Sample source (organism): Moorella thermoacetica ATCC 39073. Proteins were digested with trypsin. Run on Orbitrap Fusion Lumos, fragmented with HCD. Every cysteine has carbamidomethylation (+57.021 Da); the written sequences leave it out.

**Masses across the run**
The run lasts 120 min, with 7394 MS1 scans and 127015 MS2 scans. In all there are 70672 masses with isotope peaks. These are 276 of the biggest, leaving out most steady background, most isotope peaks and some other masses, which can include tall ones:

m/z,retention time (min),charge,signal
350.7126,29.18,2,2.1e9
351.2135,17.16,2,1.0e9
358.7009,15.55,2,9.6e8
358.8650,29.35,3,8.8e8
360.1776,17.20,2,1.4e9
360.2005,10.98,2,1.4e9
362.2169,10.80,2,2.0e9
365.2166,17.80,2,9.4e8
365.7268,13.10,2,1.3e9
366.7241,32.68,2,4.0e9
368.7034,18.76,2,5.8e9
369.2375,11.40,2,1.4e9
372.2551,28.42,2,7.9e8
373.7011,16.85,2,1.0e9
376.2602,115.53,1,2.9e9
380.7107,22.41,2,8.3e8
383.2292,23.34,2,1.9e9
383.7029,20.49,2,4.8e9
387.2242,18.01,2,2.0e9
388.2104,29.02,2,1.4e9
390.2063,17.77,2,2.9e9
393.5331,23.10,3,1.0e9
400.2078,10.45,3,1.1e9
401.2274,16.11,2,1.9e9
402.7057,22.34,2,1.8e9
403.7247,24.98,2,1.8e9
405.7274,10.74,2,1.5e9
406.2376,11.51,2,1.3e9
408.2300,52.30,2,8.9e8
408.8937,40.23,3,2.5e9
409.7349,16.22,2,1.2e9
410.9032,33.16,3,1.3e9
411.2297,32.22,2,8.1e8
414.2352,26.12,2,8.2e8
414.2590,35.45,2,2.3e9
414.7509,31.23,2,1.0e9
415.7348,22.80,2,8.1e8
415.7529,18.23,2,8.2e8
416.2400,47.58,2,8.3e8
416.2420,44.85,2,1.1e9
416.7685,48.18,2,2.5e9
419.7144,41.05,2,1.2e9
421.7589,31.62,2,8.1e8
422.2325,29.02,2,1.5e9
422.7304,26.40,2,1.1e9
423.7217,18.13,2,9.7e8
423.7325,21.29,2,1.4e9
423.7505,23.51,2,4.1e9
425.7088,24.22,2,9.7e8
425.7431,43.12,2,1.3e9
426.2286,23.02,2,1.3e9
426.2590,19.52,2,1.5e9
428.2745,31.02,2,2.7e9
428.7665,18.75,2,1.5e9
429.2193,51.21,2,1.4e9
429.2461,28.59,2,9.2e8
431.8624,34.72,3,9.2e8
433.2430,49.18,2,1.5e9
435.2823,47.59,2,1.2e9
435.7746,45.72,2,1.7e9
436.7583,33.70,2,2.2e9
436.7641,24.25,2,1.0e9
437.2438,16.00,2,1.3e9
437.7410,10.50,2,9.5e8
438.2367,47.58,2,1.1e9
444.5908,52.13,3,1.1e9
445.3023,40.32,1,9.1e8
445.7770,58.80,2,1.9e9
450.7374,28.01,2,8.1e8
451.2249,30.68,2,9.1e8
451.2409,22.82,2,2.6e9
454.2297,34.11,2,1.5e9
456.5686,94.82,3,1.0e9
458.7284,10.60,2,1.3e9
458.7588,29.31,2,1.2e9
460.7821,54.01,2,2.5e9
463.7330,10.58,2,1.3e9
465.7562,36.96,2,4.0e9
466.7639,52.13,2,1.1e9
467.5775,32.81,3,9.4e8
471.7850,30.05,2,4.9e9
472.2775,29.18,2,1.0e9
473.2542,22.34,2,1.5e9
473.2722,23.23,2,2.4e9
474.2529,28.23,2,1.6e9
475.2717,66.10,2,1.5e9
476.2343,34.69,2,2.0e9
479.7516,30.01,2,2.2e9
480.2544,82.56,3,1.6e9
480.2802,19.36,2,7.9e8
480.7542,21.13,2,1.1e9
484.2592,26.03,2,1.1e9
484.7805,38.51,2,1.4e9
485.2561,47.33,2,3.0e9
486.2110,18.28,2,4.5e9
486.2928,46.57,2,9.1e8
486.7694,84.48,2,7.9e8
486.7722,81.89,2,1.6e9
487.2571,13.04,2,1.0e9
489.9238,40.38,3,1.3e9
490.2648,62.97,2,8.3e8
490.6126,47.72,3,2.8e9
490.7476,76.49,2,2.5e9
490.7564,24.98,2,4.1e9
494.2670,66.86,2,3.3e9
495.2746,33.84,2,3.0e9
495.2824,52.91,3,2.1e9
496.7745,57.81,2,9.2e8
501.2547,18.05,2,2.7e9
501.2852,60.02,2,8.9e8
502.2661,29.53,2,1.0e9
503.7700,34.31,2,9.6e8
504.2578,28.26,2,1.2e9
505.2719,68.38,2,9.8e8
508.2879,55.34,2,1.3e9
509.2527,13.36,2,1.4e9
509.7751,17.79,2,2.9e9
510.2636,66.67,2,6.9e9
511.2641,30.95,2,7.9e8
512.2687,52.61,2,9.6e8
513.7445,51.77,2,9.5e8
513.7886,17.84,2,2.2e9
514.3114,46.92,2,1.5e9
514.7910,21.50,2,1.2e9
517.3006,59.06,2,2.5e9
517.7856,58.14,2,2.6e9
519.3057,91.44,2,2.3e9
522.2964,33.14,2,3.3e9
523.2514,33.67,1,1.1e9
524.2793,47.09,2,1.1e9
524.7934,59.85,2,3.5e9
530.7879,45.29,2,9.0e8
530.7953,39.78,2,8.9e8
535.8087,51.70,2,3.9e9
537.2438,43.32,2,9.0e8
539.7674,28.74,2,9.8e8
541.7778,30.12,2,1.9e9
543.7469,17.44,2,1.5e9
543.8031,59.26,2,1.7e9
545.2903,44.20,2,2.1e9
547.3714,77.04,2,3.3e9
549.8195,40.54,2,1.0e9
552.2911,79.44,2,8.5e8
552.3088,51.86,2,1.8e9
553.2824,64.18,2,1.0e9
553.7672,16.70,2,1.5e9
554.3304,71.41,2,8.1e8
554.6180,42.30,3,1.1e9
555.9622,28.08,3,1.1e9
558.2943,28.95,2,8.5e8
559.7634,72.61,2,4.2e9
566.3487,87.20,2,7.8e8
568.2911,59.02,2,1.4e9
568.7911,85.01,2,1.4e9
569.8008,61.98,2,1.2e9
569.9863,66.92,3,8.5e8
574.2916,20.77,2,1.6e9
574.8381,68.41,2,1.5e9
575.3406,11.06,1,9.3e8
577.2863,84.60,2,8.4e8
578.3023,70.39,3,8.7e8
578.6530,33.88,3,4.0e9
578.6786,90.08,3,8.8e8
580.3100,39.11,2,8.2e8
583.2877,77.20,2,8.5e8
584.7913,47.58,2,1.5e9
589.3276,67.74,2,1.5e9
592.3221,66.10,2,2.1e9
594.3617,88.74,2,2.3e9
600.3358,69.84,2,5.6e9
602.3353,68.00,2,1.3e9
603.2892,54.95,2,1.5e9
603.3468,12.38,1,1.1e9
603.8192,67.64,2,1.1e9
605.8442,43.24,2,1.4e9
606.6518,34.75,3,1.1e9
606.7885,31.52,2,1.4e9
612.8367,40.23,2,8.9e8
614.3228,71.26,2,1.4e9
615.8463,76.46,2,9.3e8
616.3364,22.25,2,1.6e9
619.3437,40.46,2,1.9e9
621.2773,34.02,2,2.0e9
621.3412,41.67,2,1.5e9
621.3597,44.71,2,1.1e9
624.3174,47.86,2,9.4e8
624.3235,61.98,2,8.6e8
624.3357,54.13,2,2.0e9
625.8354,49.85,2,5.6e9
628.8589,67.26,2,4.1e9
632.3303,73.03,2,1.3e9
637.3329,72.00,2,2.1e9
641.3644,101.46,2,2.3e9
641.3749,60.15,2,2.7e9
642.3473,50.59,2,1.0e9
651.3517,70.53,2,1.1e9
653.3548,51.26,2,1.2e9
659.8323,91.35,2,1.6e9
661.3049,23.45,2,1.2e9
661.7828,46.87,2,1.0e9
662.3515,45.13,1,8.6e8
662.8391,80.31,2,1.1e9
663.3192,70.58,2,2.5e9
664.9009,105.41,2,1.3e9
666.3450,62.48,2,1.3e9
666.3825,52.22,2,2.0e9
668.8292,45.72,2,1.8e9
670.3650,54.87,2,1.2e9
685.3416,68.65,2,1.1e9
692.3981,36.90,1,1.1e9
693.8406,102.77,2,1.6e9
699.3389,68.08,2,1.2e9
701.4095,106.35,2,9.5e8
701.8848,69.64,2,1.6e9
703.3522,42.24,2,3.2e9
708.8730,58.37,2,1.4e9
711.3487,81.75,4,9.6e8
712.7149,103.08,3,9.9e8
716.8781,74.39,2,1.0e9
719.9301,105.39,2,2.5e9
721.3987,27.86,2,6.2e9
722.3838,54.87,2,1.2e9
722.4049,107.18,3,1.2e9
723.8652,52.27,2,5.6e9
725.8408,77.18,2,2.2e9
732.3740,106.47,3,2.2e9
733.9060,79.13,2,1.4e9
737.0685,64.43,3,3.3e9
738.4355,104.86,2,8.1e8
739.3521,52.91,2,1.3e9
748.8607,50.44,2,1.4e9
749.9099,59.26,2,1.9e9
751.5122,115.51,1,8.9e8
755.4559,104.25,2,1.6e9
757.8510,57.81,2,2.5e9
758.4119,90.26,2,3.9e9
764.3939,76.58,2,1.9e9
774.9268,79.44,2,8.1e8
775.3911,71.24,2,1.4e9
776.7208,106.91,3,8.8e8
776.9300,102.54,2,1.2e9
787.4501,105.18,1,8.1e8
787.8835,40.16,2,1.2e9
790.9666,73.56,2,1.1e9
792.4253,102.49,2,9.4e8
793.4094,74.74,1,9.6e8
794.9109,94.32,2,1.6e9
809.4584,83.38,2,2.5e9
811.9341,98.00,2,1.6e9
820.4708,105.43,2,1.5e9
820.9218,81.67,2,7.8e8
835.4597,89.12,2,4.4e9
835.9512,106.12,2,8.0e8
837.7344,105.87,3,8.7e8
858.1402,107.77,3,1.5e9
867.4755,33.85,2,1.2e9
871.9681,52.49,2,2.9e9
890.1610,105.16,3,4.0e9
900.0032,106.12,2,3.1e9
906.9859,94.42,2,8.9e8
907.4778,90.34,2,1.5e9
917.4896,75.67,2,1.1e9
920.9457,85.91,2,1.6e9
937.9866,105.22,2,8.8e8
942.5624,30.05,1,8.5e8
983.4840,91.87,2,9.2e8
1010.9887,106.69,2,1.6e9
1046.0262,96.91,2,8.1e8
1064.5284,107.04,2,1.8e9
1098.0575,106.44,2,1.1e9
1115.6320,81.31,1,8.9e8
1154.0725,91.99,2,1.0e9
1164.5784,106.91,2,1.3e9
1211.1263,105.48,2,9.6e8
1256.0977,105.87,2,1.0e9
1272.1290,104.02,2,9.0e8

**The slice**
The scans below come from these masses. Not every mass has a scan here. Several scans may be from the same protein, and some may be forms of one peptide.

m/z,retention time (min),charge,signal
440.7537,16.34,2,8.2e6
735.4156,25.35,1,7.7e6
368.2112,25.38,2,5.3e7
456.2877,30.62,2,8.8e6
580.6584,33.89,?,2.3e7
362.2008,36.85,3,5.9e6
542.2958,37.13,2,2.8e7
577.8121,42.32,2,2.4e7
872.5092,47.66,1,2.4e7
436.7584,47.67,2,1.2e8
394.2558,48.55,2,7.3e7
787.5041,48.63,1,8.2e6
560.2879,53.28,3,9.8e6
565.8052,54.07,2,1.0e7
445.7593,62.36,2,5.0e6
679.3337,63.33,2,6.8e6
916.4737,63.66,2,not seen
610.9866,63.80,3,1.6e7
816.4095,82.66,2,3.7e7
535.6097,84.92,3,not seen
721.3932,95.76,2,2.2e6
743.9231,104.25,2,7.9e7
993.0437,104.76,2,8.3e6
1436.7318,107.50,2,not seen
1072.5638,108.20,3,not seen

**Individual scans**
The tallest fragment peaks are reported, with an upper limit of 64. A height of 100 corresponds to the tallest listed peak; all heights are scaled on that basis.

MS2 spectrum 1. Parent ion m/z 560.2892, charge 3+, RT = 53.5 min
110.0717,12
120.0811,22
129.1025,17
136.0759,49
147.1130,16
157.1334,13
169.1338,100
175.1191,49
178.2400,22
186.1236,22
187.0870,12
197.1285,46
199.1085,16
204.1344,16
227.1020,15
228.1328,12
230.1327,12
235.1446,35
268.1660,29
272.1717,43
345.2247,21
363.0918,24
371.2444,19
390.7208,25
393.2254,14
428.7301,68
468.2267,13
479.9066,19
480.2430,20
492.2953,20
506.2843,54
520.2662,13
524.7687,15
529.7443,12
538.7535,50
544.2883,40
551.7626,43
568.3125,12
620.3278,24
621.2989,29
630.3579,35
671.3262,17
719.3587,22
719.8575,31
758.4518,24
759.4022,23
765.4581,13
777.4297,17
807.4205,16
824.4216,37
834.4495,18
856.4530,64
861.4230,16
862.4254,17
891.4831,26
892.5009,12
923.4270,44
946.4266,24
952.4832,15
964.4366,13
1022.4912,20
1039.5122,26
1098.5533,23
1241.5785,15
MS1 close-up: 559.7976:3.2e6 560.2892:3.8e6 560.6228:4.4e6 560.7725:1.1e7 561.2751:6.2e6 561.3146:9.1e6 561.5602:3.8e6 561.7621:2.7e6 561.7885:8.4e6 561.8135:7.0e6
Candidates: {"AGLPVAMSQGFNPHPR": 0.99}
Source protein: DUF2344 domain-containing protein (Moth_0555, Q2RL04)
Interpreted peaks: 110.0717 is Imm-H | 120.0811 is Imm-F | 175.1191 is y1 | 268.1660 is internal-GLP | 272.1717 is y2 | 468.2267 is y8-NH3²⁺ | 479.9066 is y13³⁺ | 480.2430 is y13³⁺ isotope | 506.2843 is y4 | 520.2662 is y9²⁺ | 620.3278 is y5 | 621.2989 is y11²⁺ | 719.3587 is y13²⁺ | 719.8575 is y13²⁺ isotope | 824.4216 is y7 | 952.4832 is y8 | 1022.4912 is y9-NH3 | 1039.5122 is y9 | 1241.5785 is y11

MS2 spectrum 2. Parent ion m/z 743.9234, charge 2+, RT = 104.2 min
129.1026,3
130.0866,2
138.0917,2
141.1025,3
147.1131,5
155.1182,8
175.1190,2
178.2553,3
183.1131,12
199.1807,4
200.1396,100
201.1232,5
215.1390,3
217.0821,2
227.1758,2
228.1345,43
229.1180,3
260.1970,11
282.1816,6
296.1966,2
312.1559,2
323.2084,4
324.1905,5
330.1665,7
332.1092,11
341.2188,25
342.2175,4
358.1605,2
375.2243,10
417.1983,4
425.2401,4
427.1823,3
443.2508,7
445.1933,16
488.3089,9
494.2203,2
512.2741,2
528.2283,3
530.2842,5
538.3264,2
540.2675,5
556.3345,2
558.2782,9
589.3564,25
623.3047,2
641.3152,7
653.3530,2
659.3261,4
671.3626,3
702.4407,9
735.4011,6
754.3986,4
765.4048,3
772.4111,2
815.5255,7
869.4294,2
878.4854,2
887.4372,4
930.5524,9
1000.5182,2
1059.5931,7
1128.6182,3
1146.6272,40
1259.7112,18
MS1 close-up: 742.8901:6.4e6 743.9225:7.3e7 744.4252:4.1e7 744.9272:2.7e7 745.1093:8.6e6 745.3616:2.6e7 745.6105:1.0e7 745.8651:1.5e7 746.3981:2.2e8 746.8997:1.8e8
Candidates: {"NLISEDLITLDLK": 0.99}
Source protein: PTS system IIA component, Fru family (Moth_0014, Q2RMI5)
Interpreted peaks: 129.1026 is y1-H2O | 130.0866 is y1-NH3 | 147.1131 is y1 | 183.1131 is internal-IS-H2O | 199.1807 is internal-LI-CO | 200.1396 is a2 | 201.1232 is internal-IS | 215.1390 is internal-IT | 217.0821 is internal-SE | 227.1758 is internal-LI | 228.1345 is b2 | 229.1180 is internal-DL | 260.1970 is y2 | 312.1559 is internal-ISE-H2O | 323.2084 is b3-H2O | 324.1905 is b3-NH3 | 330.1665 is internal-ISE | 332.1092 is internal-SED | 341.2188 is b3 | 358.1605 is internal-EDL | 375.2243 is y3 | 443.2508 is internal-LISE | 445.1933 is internal-ISED | 488.3089 is y4 | 540.2675 is b5-NH3 | 589.3564 is y5 | 702.4407 is y6 | 815.5255 is y7 | 930.5524 is y8 | 1059.5931 is y9 | 1128.6182 is y10-H2O | 1146.6272 is y10 | 1259.7112 is y11

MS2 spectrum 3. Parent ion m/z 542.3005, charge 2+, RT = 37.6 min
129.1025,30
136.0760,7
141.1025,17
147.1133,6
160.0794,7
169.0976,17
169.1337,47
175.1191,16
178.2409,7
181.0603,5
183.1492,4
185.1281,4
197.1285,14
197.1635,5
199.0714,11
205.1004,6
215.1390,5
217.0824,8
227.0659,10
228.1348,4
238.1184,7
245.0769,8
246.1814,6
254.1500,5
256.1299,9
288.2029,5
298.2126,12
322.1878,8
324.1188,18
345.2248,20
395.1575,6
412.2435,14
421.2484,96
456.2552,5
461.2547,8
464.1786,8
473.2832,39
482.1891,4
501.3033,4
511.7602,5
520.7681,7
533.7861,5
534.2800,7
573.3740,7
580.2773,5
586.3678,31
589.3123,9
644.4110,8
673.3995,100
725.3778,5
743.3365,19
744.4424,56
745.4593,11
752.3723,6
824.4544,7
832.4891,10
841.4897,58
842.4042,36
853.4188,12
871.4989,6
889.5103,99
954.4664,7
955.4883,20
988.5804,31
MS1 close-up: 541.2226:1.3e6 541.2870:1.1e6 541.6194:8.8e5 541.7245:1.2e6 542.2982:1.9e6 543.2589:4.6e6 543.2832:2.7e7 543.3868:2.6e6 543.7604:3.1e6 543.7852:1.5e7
Candidates: {"KLVYEEFR": 0.90}
Source protein: PTS system IIA component, Fru family (Moth_0014, Q2RMI5)
Interpreted peaks: 136.0760 is Imm-Y | 175.1191 is y1 | 322.1878 is y2 | 533.7861 is precursor-NH3²⁺ | 580.2773 is y4 | 743.3365 is y5 | 842.4042 is y6 | 955.4883 is y7
Further peaks fit a co-eluting peptide: EDPASIQGLR (2+, m/z 543.28): 245.0769 is b2 | 288.2029 is y2 | 345.2248 is y3 | 473.2832 is y4 | 586.3678 is y5 | 673.3995 is y6 | 841.4897 is y8

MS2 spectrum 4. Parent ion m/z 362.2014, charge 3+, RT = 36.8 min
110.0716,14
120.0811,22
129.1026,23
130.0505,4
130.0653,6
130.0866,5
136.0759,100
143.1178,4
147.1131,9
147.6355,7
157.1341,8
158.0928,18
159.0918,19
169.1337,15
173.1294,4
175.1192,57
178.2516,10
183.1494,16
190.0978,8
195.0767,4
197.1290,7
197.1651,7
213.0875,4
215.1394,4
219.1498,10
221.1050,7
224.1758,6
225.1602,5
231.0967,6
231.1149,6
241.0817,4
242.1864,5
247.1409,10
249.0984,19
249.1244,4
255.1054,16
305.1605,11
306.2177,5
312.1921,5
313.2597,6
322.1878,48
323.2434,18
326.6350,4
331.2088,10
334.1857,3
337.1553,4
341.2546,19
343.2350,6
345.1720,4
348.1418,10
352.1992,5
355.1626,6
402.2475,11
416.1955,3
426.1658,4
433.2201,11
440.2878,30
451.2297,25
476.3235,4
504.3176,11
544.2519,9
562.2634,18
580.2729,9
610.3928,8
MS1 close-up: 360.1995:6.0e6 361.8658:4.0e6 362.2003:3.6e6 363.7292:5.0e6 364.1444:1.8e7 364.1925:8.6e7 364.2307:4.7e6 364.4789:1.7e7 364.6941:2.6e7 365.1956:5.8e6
Candidates: {"KLVYEEFR picked at isotope +1": 0.99}
Source protein: PTS system IIA component, Fru family (Moth_0014, Q2RMI5)
Interpreted peaks: 120.0811 is Imm-F | 136.0759 is Imm-Y | 158.0928 is y1-NH3 | 175.1192 is y1 | 224.1758 is b2-H2O | 225.1602 is b2-NH3 | 242.1864 is b2 | 305.1605 is y2-NH3 | 313.2597 is a3 | 322.1878 is y2 | 323.2434 is b3-H2O | 341.2546 is b3 | 433.2201 is y3-H2O | 451.2297 is y3 | 476.3235 is a4 | 504.3176 is b4 | 562.2634 is y4-H2O | 580.2729 is y4

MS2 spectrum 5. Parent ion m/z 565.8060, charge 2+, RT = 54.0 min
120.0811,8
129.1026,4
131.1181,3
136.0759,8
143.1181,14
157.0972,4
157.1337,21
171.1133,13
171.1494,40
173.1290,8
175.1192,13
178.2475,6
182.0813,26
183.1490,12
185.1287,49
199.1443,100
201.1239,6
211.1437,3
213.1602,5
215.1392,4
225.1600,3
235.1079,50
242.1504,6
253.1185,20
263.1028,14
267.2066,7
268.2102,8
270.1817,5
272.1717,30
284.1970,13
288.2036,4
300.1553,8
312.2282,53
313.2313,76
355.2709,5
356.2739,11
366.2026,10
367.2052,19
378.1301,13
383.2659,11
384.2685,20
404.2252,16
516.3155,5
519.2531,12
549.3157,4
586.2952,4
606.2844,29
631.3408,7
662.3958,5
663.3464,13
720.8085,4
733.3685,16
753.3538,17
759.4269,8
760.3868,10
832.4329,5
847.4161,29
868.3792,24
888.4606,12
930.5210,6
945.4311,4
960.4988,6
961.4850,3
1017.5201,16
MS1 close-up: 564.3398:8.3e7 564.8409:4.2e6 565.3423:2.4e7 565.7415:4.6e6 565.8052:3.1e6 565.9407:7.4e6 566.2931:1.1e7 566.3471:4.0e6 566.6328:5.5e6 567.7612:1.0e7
Candidates: {"LGLSEDEVIR": 0.90}
Source protein: siroheme decarboxylase (Moth_2198, Q2RGF2)
Interpreted peaks: 143.1181 is a2 | 171.1133 is b2 | 175.1192 is y1 | 284.1970 is b3 | 288.2036 is y2 | 516.3155 is y4 | 631.3408 is y5 | 760.3868 is y6 | 847.4161 is y7 | 960.4988 is y8 | 1017.5201 is y9
Further peaks fit a co-eluting peptide: DFDFSDGTAR (2+, m/z 565.74): 263.1028 is b2 | 378.1301 is b3 | 404.2252 is y4 | 519.2531 is y5 | 606.2844 is y6 | 753.3538 is y7 | 868.3792 is y8

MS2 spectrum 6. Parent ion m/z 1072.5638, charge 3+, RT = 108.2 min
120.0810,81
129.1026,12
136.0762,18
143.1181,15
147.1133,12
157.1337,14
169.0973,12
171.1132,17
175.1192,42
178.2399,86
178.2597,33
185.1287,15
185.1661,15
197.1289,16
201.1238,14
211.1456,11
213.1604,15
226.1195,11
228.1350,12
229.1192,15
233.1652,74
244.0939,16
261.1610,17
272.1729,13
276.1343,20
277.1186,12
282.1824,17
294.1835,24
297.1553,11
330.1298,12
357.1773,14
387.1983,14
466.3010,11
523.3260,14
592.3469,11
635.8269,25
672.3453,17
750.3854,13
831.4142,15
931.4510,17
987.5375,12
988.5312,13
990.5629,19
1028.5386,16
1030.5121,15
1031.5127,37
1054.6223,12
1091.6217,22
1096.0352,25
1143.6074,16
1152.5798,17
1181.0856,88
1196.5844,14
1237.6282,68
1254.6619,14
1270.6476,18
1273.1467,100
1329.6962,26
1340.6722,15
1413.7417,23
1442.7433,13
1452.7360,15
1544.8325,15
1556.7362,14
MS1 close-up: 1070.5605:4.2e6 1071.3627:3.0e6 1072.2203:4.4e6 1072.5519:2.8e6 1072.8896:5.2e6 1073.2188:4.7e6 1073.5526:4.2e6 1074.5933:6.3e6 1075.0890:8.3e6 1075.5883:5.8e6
Candidates: {"LAFGPALALGLESLAEYLDVELAADREPDR picked at isotope +1": 0.99}
Source protein: DUF2344 domain-containing protein (Moth_0555, Q2RL04)
Interpreted peaks: 120.0810 is Imm-F | 136.0762 is Imm-Y | 143.1181 is internal-LG-CO | 157.1337 is a2 | 169.0973 is internal-PA | 171.1132 is internal-LG | 175.1192 is y1 | 185.1287 is b2 | 201.1238 is internal-SL | 226.1195 is internal-GPA | 229.1192 is internal-LD | 276.1343 is internal-AFG | 282.1824 is internal-PAL | 387.1983 is y3 | 466.3010 is internal-PALAL | 523.3260 is internal-PALALG | 635.8269 is y11²⁺ | 672.3453 is y5 | 831.4142 is y14²⁺ | 931.4510 is y16²⁺ | 1031.5127 is y18²⁺ | 1096.0352 is y19²⁺ | 1152.5798 is y20²⁺ | 1181.0856 is y21²⁺ | 1237.6282 is y22²⁺ | 1270.6476 is y11 | 1273.1467 is y23²⁺ | 1329.6962 is y24²⁺ | 1413.7417 is y26²⁺

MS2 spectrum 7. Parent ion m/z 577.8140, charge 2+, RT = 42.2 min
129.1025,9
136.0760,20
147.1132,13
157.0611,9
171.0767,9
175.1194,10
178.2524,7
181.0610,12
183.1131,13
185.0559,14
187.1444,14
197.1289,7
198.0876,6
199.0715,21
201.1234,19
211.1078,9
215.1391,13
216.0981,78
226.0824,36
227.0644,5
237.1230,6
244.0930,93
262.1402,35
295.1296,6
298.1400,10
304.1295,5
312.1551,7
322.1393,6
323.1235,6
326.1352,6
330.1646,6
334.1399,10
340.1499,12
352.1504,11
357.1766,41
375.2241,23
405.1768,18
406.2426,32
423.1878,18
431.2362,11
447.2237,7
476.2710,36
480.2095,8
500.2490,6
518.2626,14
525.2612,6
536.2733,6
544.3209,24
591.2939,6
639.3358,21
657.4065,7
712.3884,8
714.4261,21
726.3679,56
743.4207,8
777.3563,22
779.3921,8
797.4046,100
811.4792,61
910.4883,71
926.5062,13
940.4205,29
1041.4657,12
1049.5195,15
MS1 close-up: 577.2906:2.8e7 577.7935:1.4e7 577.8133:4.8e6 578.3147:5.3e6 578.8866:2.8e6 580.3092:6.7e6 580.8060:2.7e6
Candidates: {"EVDPGLLQQR": 0.99}
Source protein: DUF2344 domain-containing protein (Moth_0555, Q2RL04)
Interpreted peaks: 175.1194 is y1 | 201.1234 is a2 | 211.1078 is b2-H2O | 326.1352 is b3-H2O | 406.2426 is y7²⁺ | 423.1878 is b4-H2O | 431.2362 is y3 | 480.2095 is b5-H2O | 544.3209 is y4 | 657.4065 is y5 | 714.4261 is y6 | 811.4792 is y7 | 926.5062 is y8
Further peaks fit a co-eluting peptide: NELASYTIDK (2+, m/z 577.29): 147.1132 is y1 | 244.0930 is b2 | 262.1402 is y2 | 357.1766 is b3 | 375.2241 is y3 | 476.2710 is y4 | 639.3358 is y5 | 726.3679 is y6 | 797.4046 is y7 | 910.4883 is y8

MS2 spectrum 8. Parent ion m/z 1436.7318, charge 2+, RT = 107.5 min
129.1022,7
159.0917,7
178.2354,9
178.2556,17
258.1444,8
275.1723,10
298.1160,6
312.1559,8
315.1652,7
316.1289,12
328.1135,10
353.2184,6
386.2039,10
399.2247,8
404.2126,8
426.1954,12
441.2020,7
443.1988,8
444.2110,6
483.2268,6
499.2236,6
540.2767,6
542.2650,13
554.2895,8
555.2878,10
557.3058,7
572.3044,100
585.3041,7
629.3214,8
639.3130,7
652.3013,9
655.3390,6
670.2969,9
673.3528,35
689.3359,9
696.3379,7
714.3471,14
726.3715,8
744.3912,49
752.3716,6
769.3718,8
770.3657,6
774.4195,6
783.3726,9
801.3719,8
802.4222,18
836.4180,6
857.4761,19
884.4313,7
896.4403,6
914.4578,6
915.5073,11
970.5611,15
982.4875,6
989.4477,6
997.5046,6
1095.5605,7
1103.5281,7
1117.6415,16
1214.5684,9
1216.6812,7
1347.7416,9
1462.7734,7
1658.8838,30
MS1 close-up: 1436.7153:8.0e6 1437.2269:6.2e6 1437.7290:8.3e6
Candidates: {"LGVEWESLDGQPVDMVFLIATPAEQK": 0.99}
Source protein: PTS system IIA component, Fru family (Moth_0014, Q2RMI5)
Interpreted peaks: 129.1022 is y1-H2O | 159.0917 is Imm-W | 258.1444 is y2-NH3 | 275.1723 is y2 | 312.1559 is internal-PVD | 316.1289 is internal-EW | 386.2039 is y3-H2O | 399.2247 is b4 | 404.2126 is y3 | 443.1988 is internal-PVDM | 542.2650 is internal-PVDMV | 554.2895 is y5-H2O | 557.3058 is a5 | 572.3044 is y5 | 585.3041 is b5 | 655.3390 is y6-H2O | 673.3528 is y6 | 689.3359 is internal-PVDMVF | 696.3379 is b6-H2O | 714.3471 is b6 | 726.3715 is y7-H2O | 744.3912 is y7 | 783.3726 is b7-H2O | 801.3719 is b7 | 857.4761 is y8 | 896.4403 is b8-H2O | 914.4578 is b8 | 970.5611 is y9 | 1117.6415 is y10 | 1214.5684 is b11 | 1216.6812 is y11 | 1347.7416 is y12 | 1462.7734 is y13 | 1658.8838 is y15

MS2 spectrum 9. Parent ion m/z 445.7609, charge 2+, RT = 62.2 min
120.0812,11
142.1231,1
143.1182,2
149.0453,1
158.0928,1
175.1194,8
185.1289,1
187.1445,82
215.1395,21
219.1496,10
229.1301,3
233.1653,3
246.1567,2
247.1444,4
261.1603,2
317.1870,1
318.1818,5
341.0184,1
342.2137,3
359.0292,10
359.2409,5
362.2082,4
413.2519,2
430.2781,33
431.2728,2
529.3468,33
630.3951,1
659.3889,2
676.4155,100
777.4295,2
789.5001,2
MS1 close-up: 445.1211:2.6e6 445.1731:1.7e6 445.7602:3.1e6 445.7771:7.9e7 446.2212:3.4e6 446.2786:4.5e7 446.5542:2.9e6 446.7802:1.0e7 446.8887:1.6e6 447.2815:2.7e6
Candidates: {"YPIGTLAR": 0.80}
Interpreted peaks: 158.0928 is y1-NH3 | 175.1194 is y1 | 229.1301 is y2-NH3 | 246.1567 is y2 | 342.2137 is y3-NH3 | 359.2409 is y3 | 630.3951 is y6
Further peaks fit a co-eluting peptide: TLFVALAR (2+, m/z 445.78): 215.1395 is b2 | 362.2082 is b3 | 430.2781 is y4 | 529.3468 is y5 | 676.4155 is y6 | 789.5001 is y7

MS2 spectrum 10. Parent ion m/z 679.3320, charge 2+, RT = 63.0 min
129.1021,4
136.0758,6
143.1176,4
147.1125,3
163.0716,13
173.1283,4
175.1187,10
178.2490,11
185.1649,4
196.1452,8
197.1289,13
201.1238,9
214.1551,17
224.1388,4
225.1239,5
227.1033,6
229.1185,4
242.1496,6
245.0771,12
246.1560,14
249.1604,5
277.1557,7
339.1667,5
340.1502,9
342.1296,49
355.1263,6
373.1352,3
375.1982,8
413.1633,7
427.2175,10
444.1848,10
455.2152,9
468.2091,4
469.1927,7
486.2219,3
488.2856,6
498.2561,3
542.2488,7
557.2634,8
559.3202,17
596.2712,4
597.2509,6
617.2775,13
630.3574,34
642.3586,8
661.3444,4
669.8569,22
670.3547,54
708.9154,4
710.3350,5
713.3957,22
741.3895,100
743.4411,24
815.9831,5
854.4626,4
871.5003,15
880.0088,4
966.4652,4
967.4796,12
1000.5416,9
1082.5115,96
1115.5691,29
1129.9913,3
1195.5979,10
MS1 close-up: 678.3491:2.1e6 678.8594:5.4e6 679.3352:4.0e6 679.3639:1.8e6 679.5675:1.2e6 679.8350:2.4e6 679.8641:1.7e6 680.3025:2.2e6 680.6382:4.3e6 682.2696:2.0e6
Candidates: {"RGDDLLAPEDISG": 0.99}
Source protein: DUF2344 domain-containing protein (Moth_0555, Q2RL04)
Interpreted peaks: 163.0716 is y2 | 342.1296 is internal-PED | 444.1848 is b4 | 455.2152 is internal-PEDI | 542.2488 is internal-PEDIS | 557.2634 is b5 | 617.2775 is y6 | 642.3586 is a6 | 670.3547 is b6 | 713.3957 is a7 | 741.3895 is b7 | 967.4796 is b9 | 1082.5115 is b10 | 1195.5979 is b11
Further peaks fit a co-eluting peptide: QLDEQLAAIEAR (2+, m/z 678.86): 175.1187 is y1 | 242.1496 is b2 | 246.1560 is y2 | 375.1982 is y3 | 486.2219 is b4 | 488.2856 is y4 | 559.3202 is y5 | 630.3574 is y6 | 743.4411 is y7 | 871.5003 is y8 | 1000.5416 is y9 | 1115.5691 is y10

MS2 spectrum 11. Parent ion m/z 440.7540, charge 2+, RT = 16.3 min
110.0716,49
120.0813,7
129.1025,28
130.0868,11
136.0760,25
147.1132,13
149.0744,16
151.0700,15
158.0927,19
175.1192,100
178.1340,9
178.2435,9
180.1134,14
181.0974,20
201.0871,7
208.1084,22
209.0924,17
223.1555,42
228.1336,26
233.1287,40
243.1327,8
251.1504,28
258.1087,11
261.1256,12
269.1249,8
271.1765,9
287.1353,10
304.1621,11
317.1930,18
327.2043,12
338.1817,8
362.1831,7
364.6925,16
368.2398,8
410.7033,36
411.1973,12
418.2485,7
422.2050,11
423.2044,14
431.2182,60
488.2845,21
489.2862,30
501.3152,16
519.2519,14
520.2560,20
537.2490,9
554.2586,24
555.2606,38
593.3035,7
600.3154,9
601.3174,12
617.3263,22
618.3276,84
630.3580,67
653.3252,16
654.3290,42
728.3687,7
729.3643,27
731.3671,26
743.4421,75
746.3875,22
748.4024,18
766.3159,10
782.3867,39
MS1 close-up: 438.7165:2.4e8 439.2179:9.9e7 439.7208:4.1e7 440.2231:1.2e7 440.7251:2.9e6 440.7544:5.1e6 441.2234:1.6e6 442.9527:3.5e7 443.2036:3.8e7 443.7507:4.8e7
Candidates: {"HLENVIR": 0.99}
Source protein: siroheme decarboxylase (Moth_2198, Q2RGF2)
Interpreted peaks: 110.0716 is Imm-H | 158.0927 is y1-NH3 | 175.1192 is y1 | 223.1555 is a2 | 251.1504 is b2 | 271.1765 is y2-NH3 | 327.2043 is internal-NVI | 362.1831 is b3-H2O | 501.3152 is y4 | 593.3035 is b5 | 630.3580 is y5 | 743.4421 is y6

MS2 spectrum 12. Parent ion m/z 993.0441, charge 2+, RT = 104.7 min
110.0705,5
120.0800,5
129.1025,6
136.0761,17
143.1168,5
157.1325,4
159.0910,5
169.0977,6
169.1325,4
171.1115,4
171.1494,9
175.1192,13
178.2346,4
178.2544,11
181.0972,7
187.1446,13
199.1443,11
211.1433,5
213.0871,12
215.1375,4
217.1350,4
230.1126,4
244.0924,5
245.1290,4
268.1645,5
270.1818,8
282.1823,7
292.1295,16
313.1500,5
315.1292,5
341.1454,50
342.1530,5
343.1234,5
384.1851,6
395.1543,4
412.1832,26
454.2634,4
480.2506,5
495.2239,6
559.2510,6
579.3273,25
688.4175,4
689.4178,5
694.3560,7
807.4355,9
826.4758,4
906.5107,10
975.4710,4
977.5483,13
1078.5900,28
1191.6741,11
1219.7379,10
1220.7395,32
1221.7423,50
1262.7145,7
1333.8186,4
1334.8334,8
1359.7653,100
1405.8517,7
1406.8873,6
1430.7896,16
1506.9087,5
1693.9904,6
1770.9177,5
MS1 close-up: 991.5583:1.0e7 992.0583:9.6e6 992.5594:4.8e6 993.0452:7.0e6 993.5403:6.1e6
Candidates: {"TIPDQAPALTAVIDVAAYR": 0.99}
Source protein: DUF2344 domain-containing protein (Moth_0555, Q2RL04)
Interpreted peaks: 136.0761 is Imm-Y | 143.1168 is internal-AV-CO | 169.0977 is internal-AP | 171.1115 is internal-AV | 175.1192 is y1 | 187.1446 is a2 | 211.1433 is internal-IP | 213.0871 is internal-PD | 215.1375 is b2 | 244.0924 is internal-DQ | 282.1823 is internal-PAL | 315.1292 is internal-DQA | 341.1454 is internal-PDQ | 412.1832 is internal-PDQA | 454.2634 is internal-PALTA | 480.2506 is y4 | 579.3273 is y5 | 694.3560 is y6 | 807.4355 is y7 | 906.5107 is y8 | 977.5483 is y9 | 1078.5900 is y10 | 1191.6741 is y11 | 1262.7145 is y12 | 1359.7653 is y13 | 1430.7896 is y14 | 1770.9177 is y17

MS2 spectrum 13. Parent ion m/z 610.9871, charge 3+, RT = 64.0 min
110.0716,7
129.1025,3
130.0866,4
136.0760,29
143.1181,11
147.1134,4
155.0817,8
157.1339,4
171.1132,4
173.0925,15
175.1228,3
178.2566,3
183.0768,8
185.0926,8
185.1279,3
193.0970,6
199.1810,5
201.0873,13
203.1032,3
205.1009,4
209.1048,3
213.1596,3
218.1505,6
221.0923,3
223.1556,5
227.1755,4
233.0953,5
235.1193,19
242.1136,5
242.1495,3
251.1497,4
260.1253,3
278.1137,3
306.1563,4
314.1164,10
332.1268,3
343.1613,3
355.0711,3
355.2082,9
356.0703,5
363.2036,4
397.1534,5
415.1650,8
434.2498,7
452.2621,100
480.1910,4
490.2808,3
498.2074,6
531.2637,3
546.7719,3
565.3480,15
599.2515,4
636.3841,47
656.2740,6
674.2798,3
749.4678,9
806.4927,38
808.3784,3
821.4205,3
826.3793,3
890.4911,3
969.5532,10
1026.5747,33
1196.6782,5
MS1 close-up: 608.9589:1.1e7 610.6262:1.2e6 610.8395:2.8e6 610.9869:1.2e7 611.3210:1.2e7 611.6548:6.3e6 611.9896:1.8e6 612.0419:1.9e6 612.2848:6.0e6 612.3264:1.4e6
Candidates: {"EAMTTTGIGYGIAIPHAK": 0.99}
Source protein: PTS system IIA component, Fru family (Moth_0014, Q2RMI5)
Interpreted peaks: 110.0716 is Imm-H | 129.1025 is y1-H2O | 130.0866 is y1-NH3 | 136.0760 is Imm-Y | 143.1181 is internal-GI-CO | 147.1134 is y1 | 157.1339 is internal-IA-CO | 171.1132 is internal-GI | 173.0925 is a2 | 183.0768 is b2-H2O | 185.0926 is internal-TT-H2O | 185.1279 is internal-IA | 193.0970 is internal-GY-CO | 201.0873 is b2 | 203.1032 is internal-TT | 205.1009 is internal-MT-CO | 209.1048 is internal-HA | 218.1505 is y2 | 221.0923 is internal-GY | 233.0953 is internal-MT | 235.1193 is internal-PH | 242.1136 is internal-TTG-H2O | 242.1495 is internal-GIA | 260.1253 is internal-TTG | 278.1137 is internal-GYG | 306.1563 is internal-PHA | 314.1164 is b3-H2O | 332.1268 is b3 | 355.2082 is y3 | 415.1650 is b4-H2O | 434.2498 is y4-H2O | 452.2621 is y4 | 565.3480 is y5 | 636.3841 is y6 | 674.2798 is b7-H2O | 749.4678 is y7 | 806.4927 is y8 | 969.5532 is y9 | 1026.5747 is y10 | 1196.6782 is y12

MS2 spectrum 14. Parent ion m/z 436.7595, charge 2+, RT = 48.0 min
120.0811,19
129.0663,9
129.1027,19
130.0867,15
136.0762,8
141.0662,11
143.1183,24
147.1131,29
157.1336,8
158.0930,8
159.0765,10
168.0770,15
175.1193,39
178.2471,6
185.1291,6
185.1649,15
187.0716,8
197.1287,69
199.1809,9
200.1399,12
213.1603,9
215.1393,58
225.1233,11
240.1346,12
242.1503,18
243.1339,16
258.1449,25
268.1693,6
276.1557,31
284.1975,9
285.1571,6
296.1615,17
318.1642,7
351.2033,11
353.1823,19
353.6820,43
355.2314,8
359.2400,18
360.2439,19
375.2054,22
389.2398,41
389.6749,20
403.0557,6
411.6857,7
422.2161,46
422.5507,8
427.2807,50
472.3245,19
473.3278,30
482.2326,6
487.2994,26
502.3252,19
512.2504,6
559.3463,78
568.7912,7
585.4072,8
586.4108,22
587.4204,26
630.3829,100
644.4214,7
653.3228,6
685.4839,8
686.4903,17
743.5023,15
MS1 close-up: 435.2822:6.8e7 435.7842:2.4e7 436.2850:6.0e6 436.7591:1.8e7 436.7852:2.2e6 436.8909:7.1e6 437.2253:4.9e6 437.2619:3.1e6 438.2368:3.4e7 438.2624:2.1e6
Candidates: {"ELAGLLEK": 0.99}
Source protein: PTS system IIA component, Fru family (Moth_0014, Q2RMI5)
Interpreted peaks: 129.1027 is y1-H2O | 130.0867 is y1-NH3 | 147.1131 is y1 | 215.1393 is a2 | 225.1233 is b2-H2O | 242.1503 is internal-LAG | 243.1339 is b2 | 258.1449 is y2-H2O | 276.1557 is y2 | 284.1975 is internal-GLL | 296.1615 is b3-H2O | 353.1823 is b4-H2O | 355.2314 is internal-LAGL | 389.2398 is y3 | 502.3252 is y4 | 559.3463 is y5 | 630.3829 is y6
Further peaks fit a co-eluting peptide: QGVIIALR (2+, m/z 435.28): 175.1193 is y1 | 285.1571 is b3 | 359.2400 is y3 | 472.3245 is y4 | 585.4072 is y5

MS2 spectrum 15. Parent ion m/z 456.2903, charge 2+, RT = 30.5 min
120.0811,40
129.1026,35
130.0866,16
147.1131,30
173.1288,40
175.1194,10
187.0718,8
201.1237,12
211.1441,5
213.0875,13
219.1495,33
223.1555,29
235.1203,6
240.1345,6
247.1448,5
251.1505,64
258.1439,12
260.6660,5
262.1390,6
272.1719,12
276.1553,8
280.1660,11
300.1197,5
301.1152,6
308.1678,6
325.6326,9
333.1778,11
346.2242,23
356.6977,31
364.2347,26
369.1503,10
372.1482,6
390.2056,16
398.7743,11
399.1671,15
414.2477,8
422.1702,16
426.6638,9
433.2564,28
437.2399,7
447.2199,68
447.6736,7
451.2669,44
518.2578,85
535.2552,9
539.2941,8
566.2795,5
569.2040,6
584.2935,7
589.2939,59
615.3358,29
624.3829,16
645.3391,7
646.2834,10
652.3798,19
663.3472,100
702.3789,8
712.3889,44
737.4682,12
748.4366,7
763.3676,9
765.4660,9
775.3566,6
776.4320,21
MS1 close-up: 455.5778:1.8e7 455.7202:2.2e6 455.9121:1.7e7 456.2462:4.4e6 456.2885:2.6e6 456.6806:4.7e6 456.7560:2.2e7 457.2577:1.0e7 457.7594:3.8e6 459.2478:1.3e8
Candidates: {"DIRPGILK": 0.90}
Source protein: DUF2344 domain-containing protein (Moth_0555, Q2RL04)
Interpreted peaks: 129.1026 is y1-H2O | 130.0866 is y1-NH3 | 147.1131 is y1 | 201.1237 is a2 | 398.7743 is y7²⁺ | 539.2941 is b5 | 624.3829 is a6 | 652.3798 is b6 | 737.4682 is a7 | 748.4366 is b7-NH3 | 765.4660 is b7

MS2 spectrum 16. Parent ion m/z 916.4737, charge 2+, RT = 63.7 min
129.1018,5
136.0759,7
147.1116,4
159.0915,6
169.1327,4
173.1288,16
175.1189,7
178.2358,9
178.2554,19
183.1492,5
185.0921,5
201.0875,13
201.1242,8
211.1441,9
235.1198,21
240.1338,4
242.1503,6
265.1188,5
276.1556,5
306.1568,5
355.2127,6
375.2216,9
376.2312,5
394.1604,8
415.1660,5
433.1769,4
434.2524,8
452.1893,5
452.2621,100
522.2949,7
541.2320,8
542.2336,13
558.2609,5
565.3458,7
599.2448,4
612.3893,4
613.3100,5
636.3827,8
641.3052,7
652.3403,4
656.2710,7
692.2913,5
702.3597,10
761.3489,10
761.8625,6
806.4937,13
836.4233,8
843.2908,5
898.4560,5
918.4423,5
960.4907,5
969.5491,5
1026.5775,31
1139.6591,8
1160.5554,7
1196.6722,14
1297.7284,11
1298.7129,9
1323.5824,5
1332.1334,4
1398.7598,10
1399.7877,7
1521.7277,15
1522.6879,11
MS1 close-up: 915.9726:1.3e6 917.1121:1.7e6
Candidates: {"EAMTTTGIGYGIAIPHAK picked at isotope +1": 0.99}
Source protein: PTS system IIA component, Fru family (Moth_0014, Q2RMI5)
Interpreted peaks: 129.1018 is y1-H2O | 136.0759 is Imm-Y | 147.1116 is y1 | 183.1492 is internal-IP-CO | 201.0875 is b2 | 201.1242 is y2-NH3 | 211.1441 is internal-IP | 235.1198 is internal-PH | 242.1503 is internal-GIA | 306.1568 is internal-PHA | 355.2127 is y3 | 415.1660 is b4-H2O | 433.1769 is b4 | 434.2524 is y4-H2O | 452.2621 is y4 | 565.3458 is y5 | 636.3827 is y6 | 692.2913 is b7 | 806.4937 is y8 | 969.5491 is y9 | 1026.5775 is y10 | 1139.6591 is y11 | 1196.6722 is y12 | 1297.7284 is y13 | 1398.7598 is y14

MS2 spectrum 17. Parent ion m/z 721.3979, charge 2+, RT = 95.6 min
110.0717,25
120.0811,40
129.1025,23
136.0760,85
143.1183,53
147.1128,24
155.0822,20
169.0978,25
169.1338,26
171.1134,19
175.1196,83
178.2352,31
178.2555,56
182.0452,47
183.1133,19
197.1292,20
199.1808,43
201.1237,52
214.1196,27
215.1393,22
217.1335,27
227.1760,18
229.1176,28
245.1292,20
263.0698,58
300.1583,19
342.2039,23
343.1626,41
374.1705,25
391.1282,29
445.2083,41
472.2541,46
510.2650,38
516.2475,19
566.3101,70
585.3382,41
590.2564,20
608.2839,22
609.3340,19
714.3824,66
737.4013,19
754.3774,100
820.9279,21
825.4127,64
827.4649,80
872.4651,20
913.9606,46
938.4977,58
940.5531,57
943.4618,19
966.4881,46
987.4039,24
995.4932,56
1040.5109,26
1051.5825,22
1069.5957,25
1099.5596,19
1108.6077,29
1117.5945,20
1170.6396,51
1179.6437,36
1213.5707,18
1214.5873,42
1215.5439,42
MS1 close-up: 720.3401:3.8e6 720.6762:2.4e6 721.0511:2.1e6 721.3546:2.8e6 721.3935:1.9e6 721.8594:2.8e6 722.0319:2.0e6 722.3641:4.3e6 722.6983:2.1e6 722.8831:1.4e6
Candidates: {"TGITELLELPAER": 0.98}
Source protein: siroheme decarboxylase (Moth_2198, Q2RGF2)
Interpreted peaks: 175.1196 is y1 | 472.2541 is y4 | 585.3382 is y5 | 714.3824 is y6 | 827.4649 is y7 | 940.5531 is y8 | 1051.5825 is y9-H2O | 1069.5957 is y9 | 1170.6396 is y10

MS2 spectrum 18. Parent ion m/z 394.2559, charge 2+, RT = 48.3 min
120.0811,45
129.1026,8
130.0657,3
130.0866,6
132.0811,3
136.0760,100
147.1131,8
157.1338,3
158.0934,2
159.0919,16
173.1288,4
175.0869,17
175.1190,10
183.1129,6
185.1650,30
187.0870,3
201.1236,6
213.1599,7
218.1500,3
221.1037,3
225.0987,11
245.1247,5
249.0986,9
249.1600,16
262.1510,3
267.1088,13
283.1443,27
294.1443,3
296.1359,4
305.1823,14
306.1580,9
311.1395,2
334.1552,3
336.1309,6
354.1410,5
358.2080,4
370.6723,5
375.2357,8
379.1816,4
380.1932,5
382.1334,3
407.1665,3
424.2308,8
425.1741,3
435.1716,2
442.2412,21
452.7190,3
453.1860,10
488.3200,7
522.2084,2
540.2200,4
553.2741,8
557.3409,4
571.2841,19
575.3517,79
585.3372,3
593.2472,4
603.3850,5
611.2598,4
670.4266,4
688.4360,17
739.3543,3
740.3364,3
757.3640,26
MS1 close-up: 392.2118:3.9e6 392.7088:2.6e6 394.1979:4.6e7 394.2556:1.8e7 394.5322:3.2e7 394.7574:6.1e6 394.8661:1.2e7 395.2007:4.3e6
Candidates: {"VLSLLSR": 0.99}
Source protein: PTS system IIA component, Fru family (Moth_0014, Q2RMI5)
Interpreted peaks: 158.0934 is y1-NH3 | 175.1190 is y1 | 185.1650 is a2 | 213.1599 is b2 | 245.1247 is y2-NH3 | 262.1510 is y2 | 358.2080 is y3-NH3 | 375.2357 is y3 | 488.3200 is y4 | 557.3409 is y5-H2O | 575.3517 is y5 | 670.4266 is y6-H2O | 688.4360 is y6
Further peaks fit a co-eluting peptide: IYFWEHSAK (3+, m/z 394.20): 147.1131 is y1 | 218.1500 is y2 | 305.1823 is y3 | 442.2412 is y4 | 571.2841 is y5 | 757.3640 is y6

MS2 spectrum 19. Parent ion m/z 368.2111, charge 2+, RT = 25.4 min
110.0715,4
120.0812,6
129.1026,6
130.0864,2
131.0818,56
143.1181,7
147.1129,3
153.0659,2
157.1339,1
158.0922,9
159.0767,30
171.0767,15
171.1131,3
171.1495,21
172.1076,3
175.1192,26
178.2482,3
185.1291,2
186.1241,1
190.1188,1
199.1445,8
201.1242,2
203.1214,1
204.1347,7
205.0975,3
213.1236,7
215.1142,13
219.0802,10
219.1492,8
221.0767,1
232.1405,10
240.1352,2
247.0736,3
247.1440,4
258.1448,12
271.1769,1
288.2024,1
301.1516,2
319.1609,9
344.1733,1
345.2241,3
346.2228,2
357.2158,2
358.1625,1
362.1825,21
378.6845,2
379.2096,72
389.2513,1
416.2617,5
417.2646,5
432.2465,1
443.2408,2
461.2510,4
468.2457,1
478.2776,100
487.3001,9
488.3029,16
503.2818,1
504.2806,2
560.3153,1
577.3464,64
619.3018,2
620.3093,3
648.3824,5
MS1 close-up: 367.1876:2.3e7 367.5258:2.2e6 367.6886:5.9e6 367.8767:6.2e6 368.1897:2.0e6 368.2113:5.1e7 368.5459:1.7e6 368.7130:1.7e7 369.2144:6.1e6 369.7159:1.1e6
Candidates: {"SAVVFGR": 0.99}
Source protein: PTS system IIA component, Fru family (Moth_0014, Q2RMI5)
Interpreted peaks: 120.0812 is Imm-F | 131.0818 is a2 | 143.1181 is internal-AV-CO | 158.0922 is y1-NH3 | 159.0767 is b2 | 171.1131 is internal-AV | 171.1495 is internal-VV-CO | 175.1192 is y1 | 199.1445 is internal-VV | 205.0975 is internal-FG | 215.1142 is y2-NH3 | 219.1492 is internal-VF-CO | 232.1405 is y2 | 240.1352 is b3-H2O | 247.1440 is internal-VF | 258.1448 is b3 | 357.2158 is b4 | 362.1825 is y3-NH3 | 379.2096 is y3 | 461.2510 is y4-NH3 | 478.2776 is y4 | 504.2806 is b5 | 560.3153 is y5-NH3 | 577.3464 is y5 | 648.3824 is y6

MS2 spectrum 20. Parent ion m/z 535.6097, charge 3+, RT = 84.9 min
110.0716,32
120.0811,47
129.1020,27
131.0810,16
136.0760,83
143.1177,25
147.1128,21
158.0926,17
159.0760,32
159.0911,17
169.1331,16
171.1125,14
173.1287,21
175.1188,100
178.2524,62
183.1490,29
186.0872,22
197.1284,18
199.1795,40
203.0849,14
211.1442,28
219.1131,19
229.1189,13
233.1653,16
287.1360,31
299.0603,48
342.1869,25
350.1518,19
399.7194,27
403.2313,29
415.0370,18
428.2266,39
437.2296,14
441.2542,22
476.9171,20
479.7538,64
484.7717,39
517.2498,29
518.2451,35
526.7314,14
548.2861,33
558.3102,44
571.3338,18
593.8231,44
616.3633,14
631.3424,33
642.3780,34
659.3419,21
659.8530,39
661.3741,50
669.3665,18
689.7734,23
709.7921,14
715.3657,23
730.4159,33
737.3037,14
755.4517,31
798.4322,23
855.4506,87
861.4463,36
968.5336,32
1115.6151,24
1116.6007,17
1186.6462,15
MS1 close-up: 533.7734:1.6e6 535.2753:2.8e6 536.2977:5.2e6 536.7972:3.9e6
Candidates: {"TGQMAFLGHLEMLR picked at isotope +1": 0.99}
Source protein: DUF2344 domain-containing protein (Moth_0555, Q2RL04)
Interpreted peaks: 110.0716 is Imm-H | 120.0811 is Imm-F | 131.0810 is a2 | 143.1177 is internal-LG-CO | 158.0926 is y1-NH3 | 159.0760 is b2 | 171.1125 is internal-LG | 175.1188 is y1 | 186.0872 is internal-GQ | 203.0849 is internal-MA | 219.1131 is internal-AF | 287.1360 is b3 | 350.1518 is internal-MAF | 399.7194 is y6²⁺ | 428.2266 is y7²⁺ | 484.7717 is y8²⁺ | 548.2861 is y4 | 558.3102 is y9²⁺ | 593.8231 is y10²⁺ | 659.3419 is y11²⁺ | 661.3741 is y5 | 715.3657 is b13²⁺ | 798.4322 is y6 | 855.4506 is y7 | 968.5336 is y8 | 1115.6151 is y9 | 1186.6462 is y10

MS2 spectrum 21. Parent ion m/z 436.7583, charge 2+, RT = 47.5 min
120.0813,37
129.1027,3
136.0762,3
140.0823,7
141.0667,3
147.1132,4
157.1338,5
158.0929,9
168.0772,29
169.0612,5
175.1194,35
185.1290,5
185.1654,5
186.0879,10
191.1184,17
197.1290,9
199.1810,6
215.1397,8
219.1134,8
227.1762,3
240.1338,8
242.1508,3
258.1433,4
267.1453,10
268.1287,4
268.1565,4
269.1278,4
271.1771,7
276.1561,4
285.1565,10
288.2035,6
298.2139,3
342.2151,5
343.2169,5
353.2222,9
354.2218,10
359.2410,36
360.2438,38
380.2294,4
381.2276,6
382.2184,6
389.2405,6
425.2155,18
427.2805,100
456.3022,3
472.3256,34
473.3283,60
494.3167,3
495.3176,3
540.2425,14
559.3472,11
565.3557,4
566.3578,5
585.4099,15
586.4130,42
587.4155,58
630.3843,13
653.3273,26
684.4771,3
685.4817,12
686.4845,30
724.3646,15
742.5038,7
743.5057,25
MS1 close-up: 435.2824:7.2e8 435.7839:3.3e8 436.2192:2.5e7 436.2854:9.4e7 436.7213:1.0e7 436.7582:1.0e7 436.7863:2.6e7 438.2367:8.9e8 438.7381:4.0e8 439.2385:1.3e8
The same precursor as scan 14 and at about the same time. Shared peaks include that scan's y1, y2, y3, y5 and y6.
Candidates: {"ELAGLLEK": 0.90}
Source protein: PTS system IIA component, Fru family (Moth_0014, Q2RMI5)
Interpreted peaks: 129.1027 is y1-H2O | 147.1132 is y1 | 215.1397 is a2 | 258.1433 is y2-H2O | 276.1561 is y2 | 389.2405 is y3 | 559.3472 is y5 | 630.3843 is y6
Further peaks fit a co-eluting peptide: QGVIIALR (2+, m/z 435.28): 175.1194 is y1 | 186.0879 is b2 | 285.1565 is b3 | 288.2035 is y2 | 359.2410 is y3 | 472.3256 is y4 | 585.4099 is y5 | 684.4771 is y6

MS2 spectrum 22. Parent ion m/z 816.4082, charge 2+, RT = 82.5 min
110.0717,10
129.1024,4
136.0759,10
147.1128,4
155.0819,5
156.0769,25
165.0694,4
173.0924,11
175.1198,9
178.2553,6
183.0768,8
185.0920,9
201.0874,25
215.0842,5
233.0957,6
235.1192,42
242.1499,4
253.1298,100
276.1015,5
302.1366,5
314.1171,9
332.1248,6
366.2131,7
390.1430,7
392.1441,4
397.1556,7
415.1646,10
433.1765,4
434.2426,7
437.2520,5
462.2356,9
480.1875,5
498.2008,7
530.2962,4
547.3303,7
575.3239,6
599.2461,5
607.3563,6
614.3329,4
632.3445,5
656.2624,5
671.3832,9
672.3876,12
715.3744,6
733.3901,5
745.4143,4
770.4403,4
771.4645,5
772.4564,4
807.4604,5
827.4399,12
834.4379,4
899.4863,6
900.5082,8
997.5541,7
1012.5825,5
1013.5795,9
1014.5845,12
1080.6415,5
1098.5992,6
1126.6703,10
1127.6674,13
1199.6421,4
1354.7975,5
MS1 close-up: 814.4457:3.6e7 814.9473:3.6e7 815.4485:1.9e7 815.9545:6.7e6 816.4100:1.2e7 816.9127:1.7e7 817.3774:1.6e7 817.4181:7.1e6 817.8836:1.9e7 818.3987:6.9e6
Relative to scan 13, this peptide measures about 199.14 Da lighter. The peaks in common include scan 13's b2 and b3. Shifted by that mass: scan 13's y4 to 253.1298 (y2 here), y5 to 366.2131 (y3 here), y6 to 437.2520 (y4 here), y8 to 607.3563 (y6 here), y10 to 827.4399 (y8 here).
Candidates: {"EAMTTTGIGYGIAIPH": 0.99}
Source protein: PTS system IIA component, Fru family (Moth_0014, Q2RMI5)
Interpreted peaks: 110.0717 is Imm-H | 136.0759 is Imm-Y | 156.0769 is y1 | 173.0924 is a2 | 183.0768 is b2-H2O | 201.0874 is b2 | 215.0842 is internal-MT-H2O | 233.0957 is internal-MT | 235.1192 is y2-H2O | 242.1499 is internal-GIA | 253.1298 is y2 | 314.1171 is b3-H2O | 332.1248 is b3 | 366.2131 is y3 | 415.1646 is b4-H2O | 433.1765 is b4 | 437.2520 is y4 | 607.3563 is y6 | 827.4399 is y8 | 997.5541 is y10 | 1098.5992 is y11 | 1199.6421 is y12

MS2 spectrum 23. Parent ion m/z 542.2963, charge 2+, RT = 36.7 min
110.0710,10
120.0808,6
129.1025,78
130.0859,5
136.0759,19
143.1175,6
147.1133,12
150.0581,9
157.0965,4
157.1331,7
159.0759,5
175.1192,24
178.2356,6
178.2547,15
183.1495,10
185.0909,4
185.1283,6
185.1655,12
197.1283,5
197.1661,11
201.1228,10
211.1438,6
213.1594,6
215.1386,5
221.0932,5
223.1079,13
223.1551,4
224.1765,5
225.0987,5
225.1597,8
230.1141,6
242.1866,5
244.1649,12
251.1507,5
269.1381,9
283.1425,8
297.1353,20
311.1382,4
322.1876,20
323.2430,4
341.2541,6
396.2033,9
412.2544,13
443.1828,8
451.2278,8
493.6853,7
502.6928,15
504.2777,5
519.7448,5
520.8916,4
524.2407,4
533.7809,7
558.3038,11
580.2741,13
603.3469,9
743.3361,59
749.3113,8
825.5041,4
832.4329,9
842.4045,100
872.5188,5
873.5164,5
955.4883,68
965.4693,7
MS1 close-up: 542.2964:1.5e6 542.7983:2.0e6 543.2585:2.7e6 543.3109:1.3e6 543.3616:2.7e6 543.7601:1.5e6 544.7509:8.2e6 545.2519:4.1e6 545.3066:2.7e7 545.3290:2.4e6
The same precursor as scan 3. Shared peaks include scan 3's y1, y2, y4, y5, y6 and y7.
Candidates: {"KLVYEEFR": 0.99}
Source protein: PTS system IIA component, Fru family (Moth_0014, Q2RMI5)
Interpreted peaks: 120.0808 is Imm-F | 136.0759 is Imm-Y | 175.1192 is y1 | 185.1655 is internal-LV-CO | 213.1594 is internal-LV | 224.1765 is b2-H2O | 225.1597 is b2-NH3 | 242.1866 is b2 | 322.1876 is y2 | 323.2430 is b3-H2O | 341.2541 is b3 | 451.2278 is y3 | 533.7809 is precursor-NH3²⁺ | 580.2741 is y4 | 743.3361 is y5 | 842.4045 is y6 | 955.4883 is y7

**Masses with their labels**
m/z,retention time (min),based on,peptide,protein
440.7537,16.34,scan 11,HLENVIR,siroheme decarboxylase (Q2RGF2)
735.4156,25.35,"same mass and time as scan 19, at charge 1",SAVVFGR,"PTS system IIA component, Fru family (Q2RMI5)"
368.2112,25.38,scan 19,SAVVFGR,"PTS system IIA component, Fru family (Q2RMI5)"
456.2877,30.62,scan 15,DIRPGILK,DUF2344 domain-containing protein (Q2RL04)
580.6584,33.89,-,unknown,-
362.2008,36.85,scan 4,KLVYEEFR picked at isotope +1,"PTS system IIA component, Fru family (Q2RMI5)"
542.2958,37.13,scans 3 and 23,KLVYEEFR,"PTS system IIA component, Fru family (Q2RMI5)"
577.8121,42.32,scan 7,EVDPGLLQQR,DUF2344 domain-containing protein (Q2RL04)
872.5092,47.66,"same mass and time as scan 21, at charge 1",ELAGLLEK,"PTS system IIA component, Fru family (Q2RMI5)"
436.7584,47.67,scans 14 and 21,ELAGLLEK,"PTS system IIA component, Fru family (Q2RMI5)"
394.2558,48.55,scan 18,VLSLLSR,"PTS system IIA component, Fru family (Q2RMI5)"
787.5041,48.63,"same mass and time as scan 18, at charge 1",VLSLLSR,"PTS system IIA component, Fru family (Q2RMI5)"
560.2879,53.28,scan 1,AGLPVAMSQGFNPHPR,DUF2344 domain-containing protein (Q2RL04)
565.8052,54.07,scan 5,LGLSEDEVIR,siroheme decarboxylase (Q2RGF2)
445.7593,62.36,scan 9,YPIGTLAR (uncertain),-
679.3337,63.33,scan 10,RGDDLLAPEDISG,DUF2344 domain-containing protein (Q2RL04)
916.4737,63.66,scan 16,EAMTTTGIGYGIAIPHAK picked at isotope +1,"PTS system IIA component, Fru family (Q2RMI5)"
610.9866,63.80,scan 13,EAMTTTGIGYGIAIPHAK,"PTS system IIA component, Fru family (Q2RMI5)"
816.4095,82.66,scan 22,EAMTTTGIGYGIAIPH,"PTS system IIA component, Fru family (Q2RMI5)"
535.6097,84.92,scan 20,TGQMAFLGHLEMLR picked at isotope +1,DUF2344 domain-containing protein (Q2RL04)
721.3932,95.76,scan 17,TGITELLELPAER,siroheme decarboxylase (Q2RGF2)
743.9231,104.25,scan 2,NLISEDLITLDLK,"PTS system IIA component, Fru family (Q2RMI5)"
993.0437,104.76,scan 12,TIPDQAPALTAVIDVAAYR,DUF2344 domain-containing protein (Q2RL04)
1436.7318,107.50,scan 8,LGVEWESLDGQPVDMVFLIATPAEQK,"PTS system IIA component, Fru family (Q2RMI5)"
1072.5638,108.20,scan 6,LAFGPALALGLESLAEYLDVELAADREPDR picked at isotope +1,DUF2344 domain-containing protein (Q2RL04)

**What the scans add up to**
- Scans 1, 6, 7, 10, 12, 15 and 20: 7 peptides of DUF2344 domain-containing protein (Moth_0555, Q2RL04). These scans cover residues 10-23, 32-77, 97-115, 121-130, 155-162 and 209-221 of its 221 residues.
- Scans 2, 3, 4, 8, 13, 14, 16, 18, 19, 21, 22 and 23: 8 peptides of PTS system IIA component, Fru family (Moth_0014, Q2RMI5). These scans cover residues 5-17, 27-34, 52-69, 76-82, 85-110 and 117-131 of its 154 residues.
- Scans 5, 11 and 17: 3 peptides of siroheme decarboxylase (Moth_2198, Q2RGF2). These scans cover residues 50-59, 134-140 and 146-158 of its 172 residues.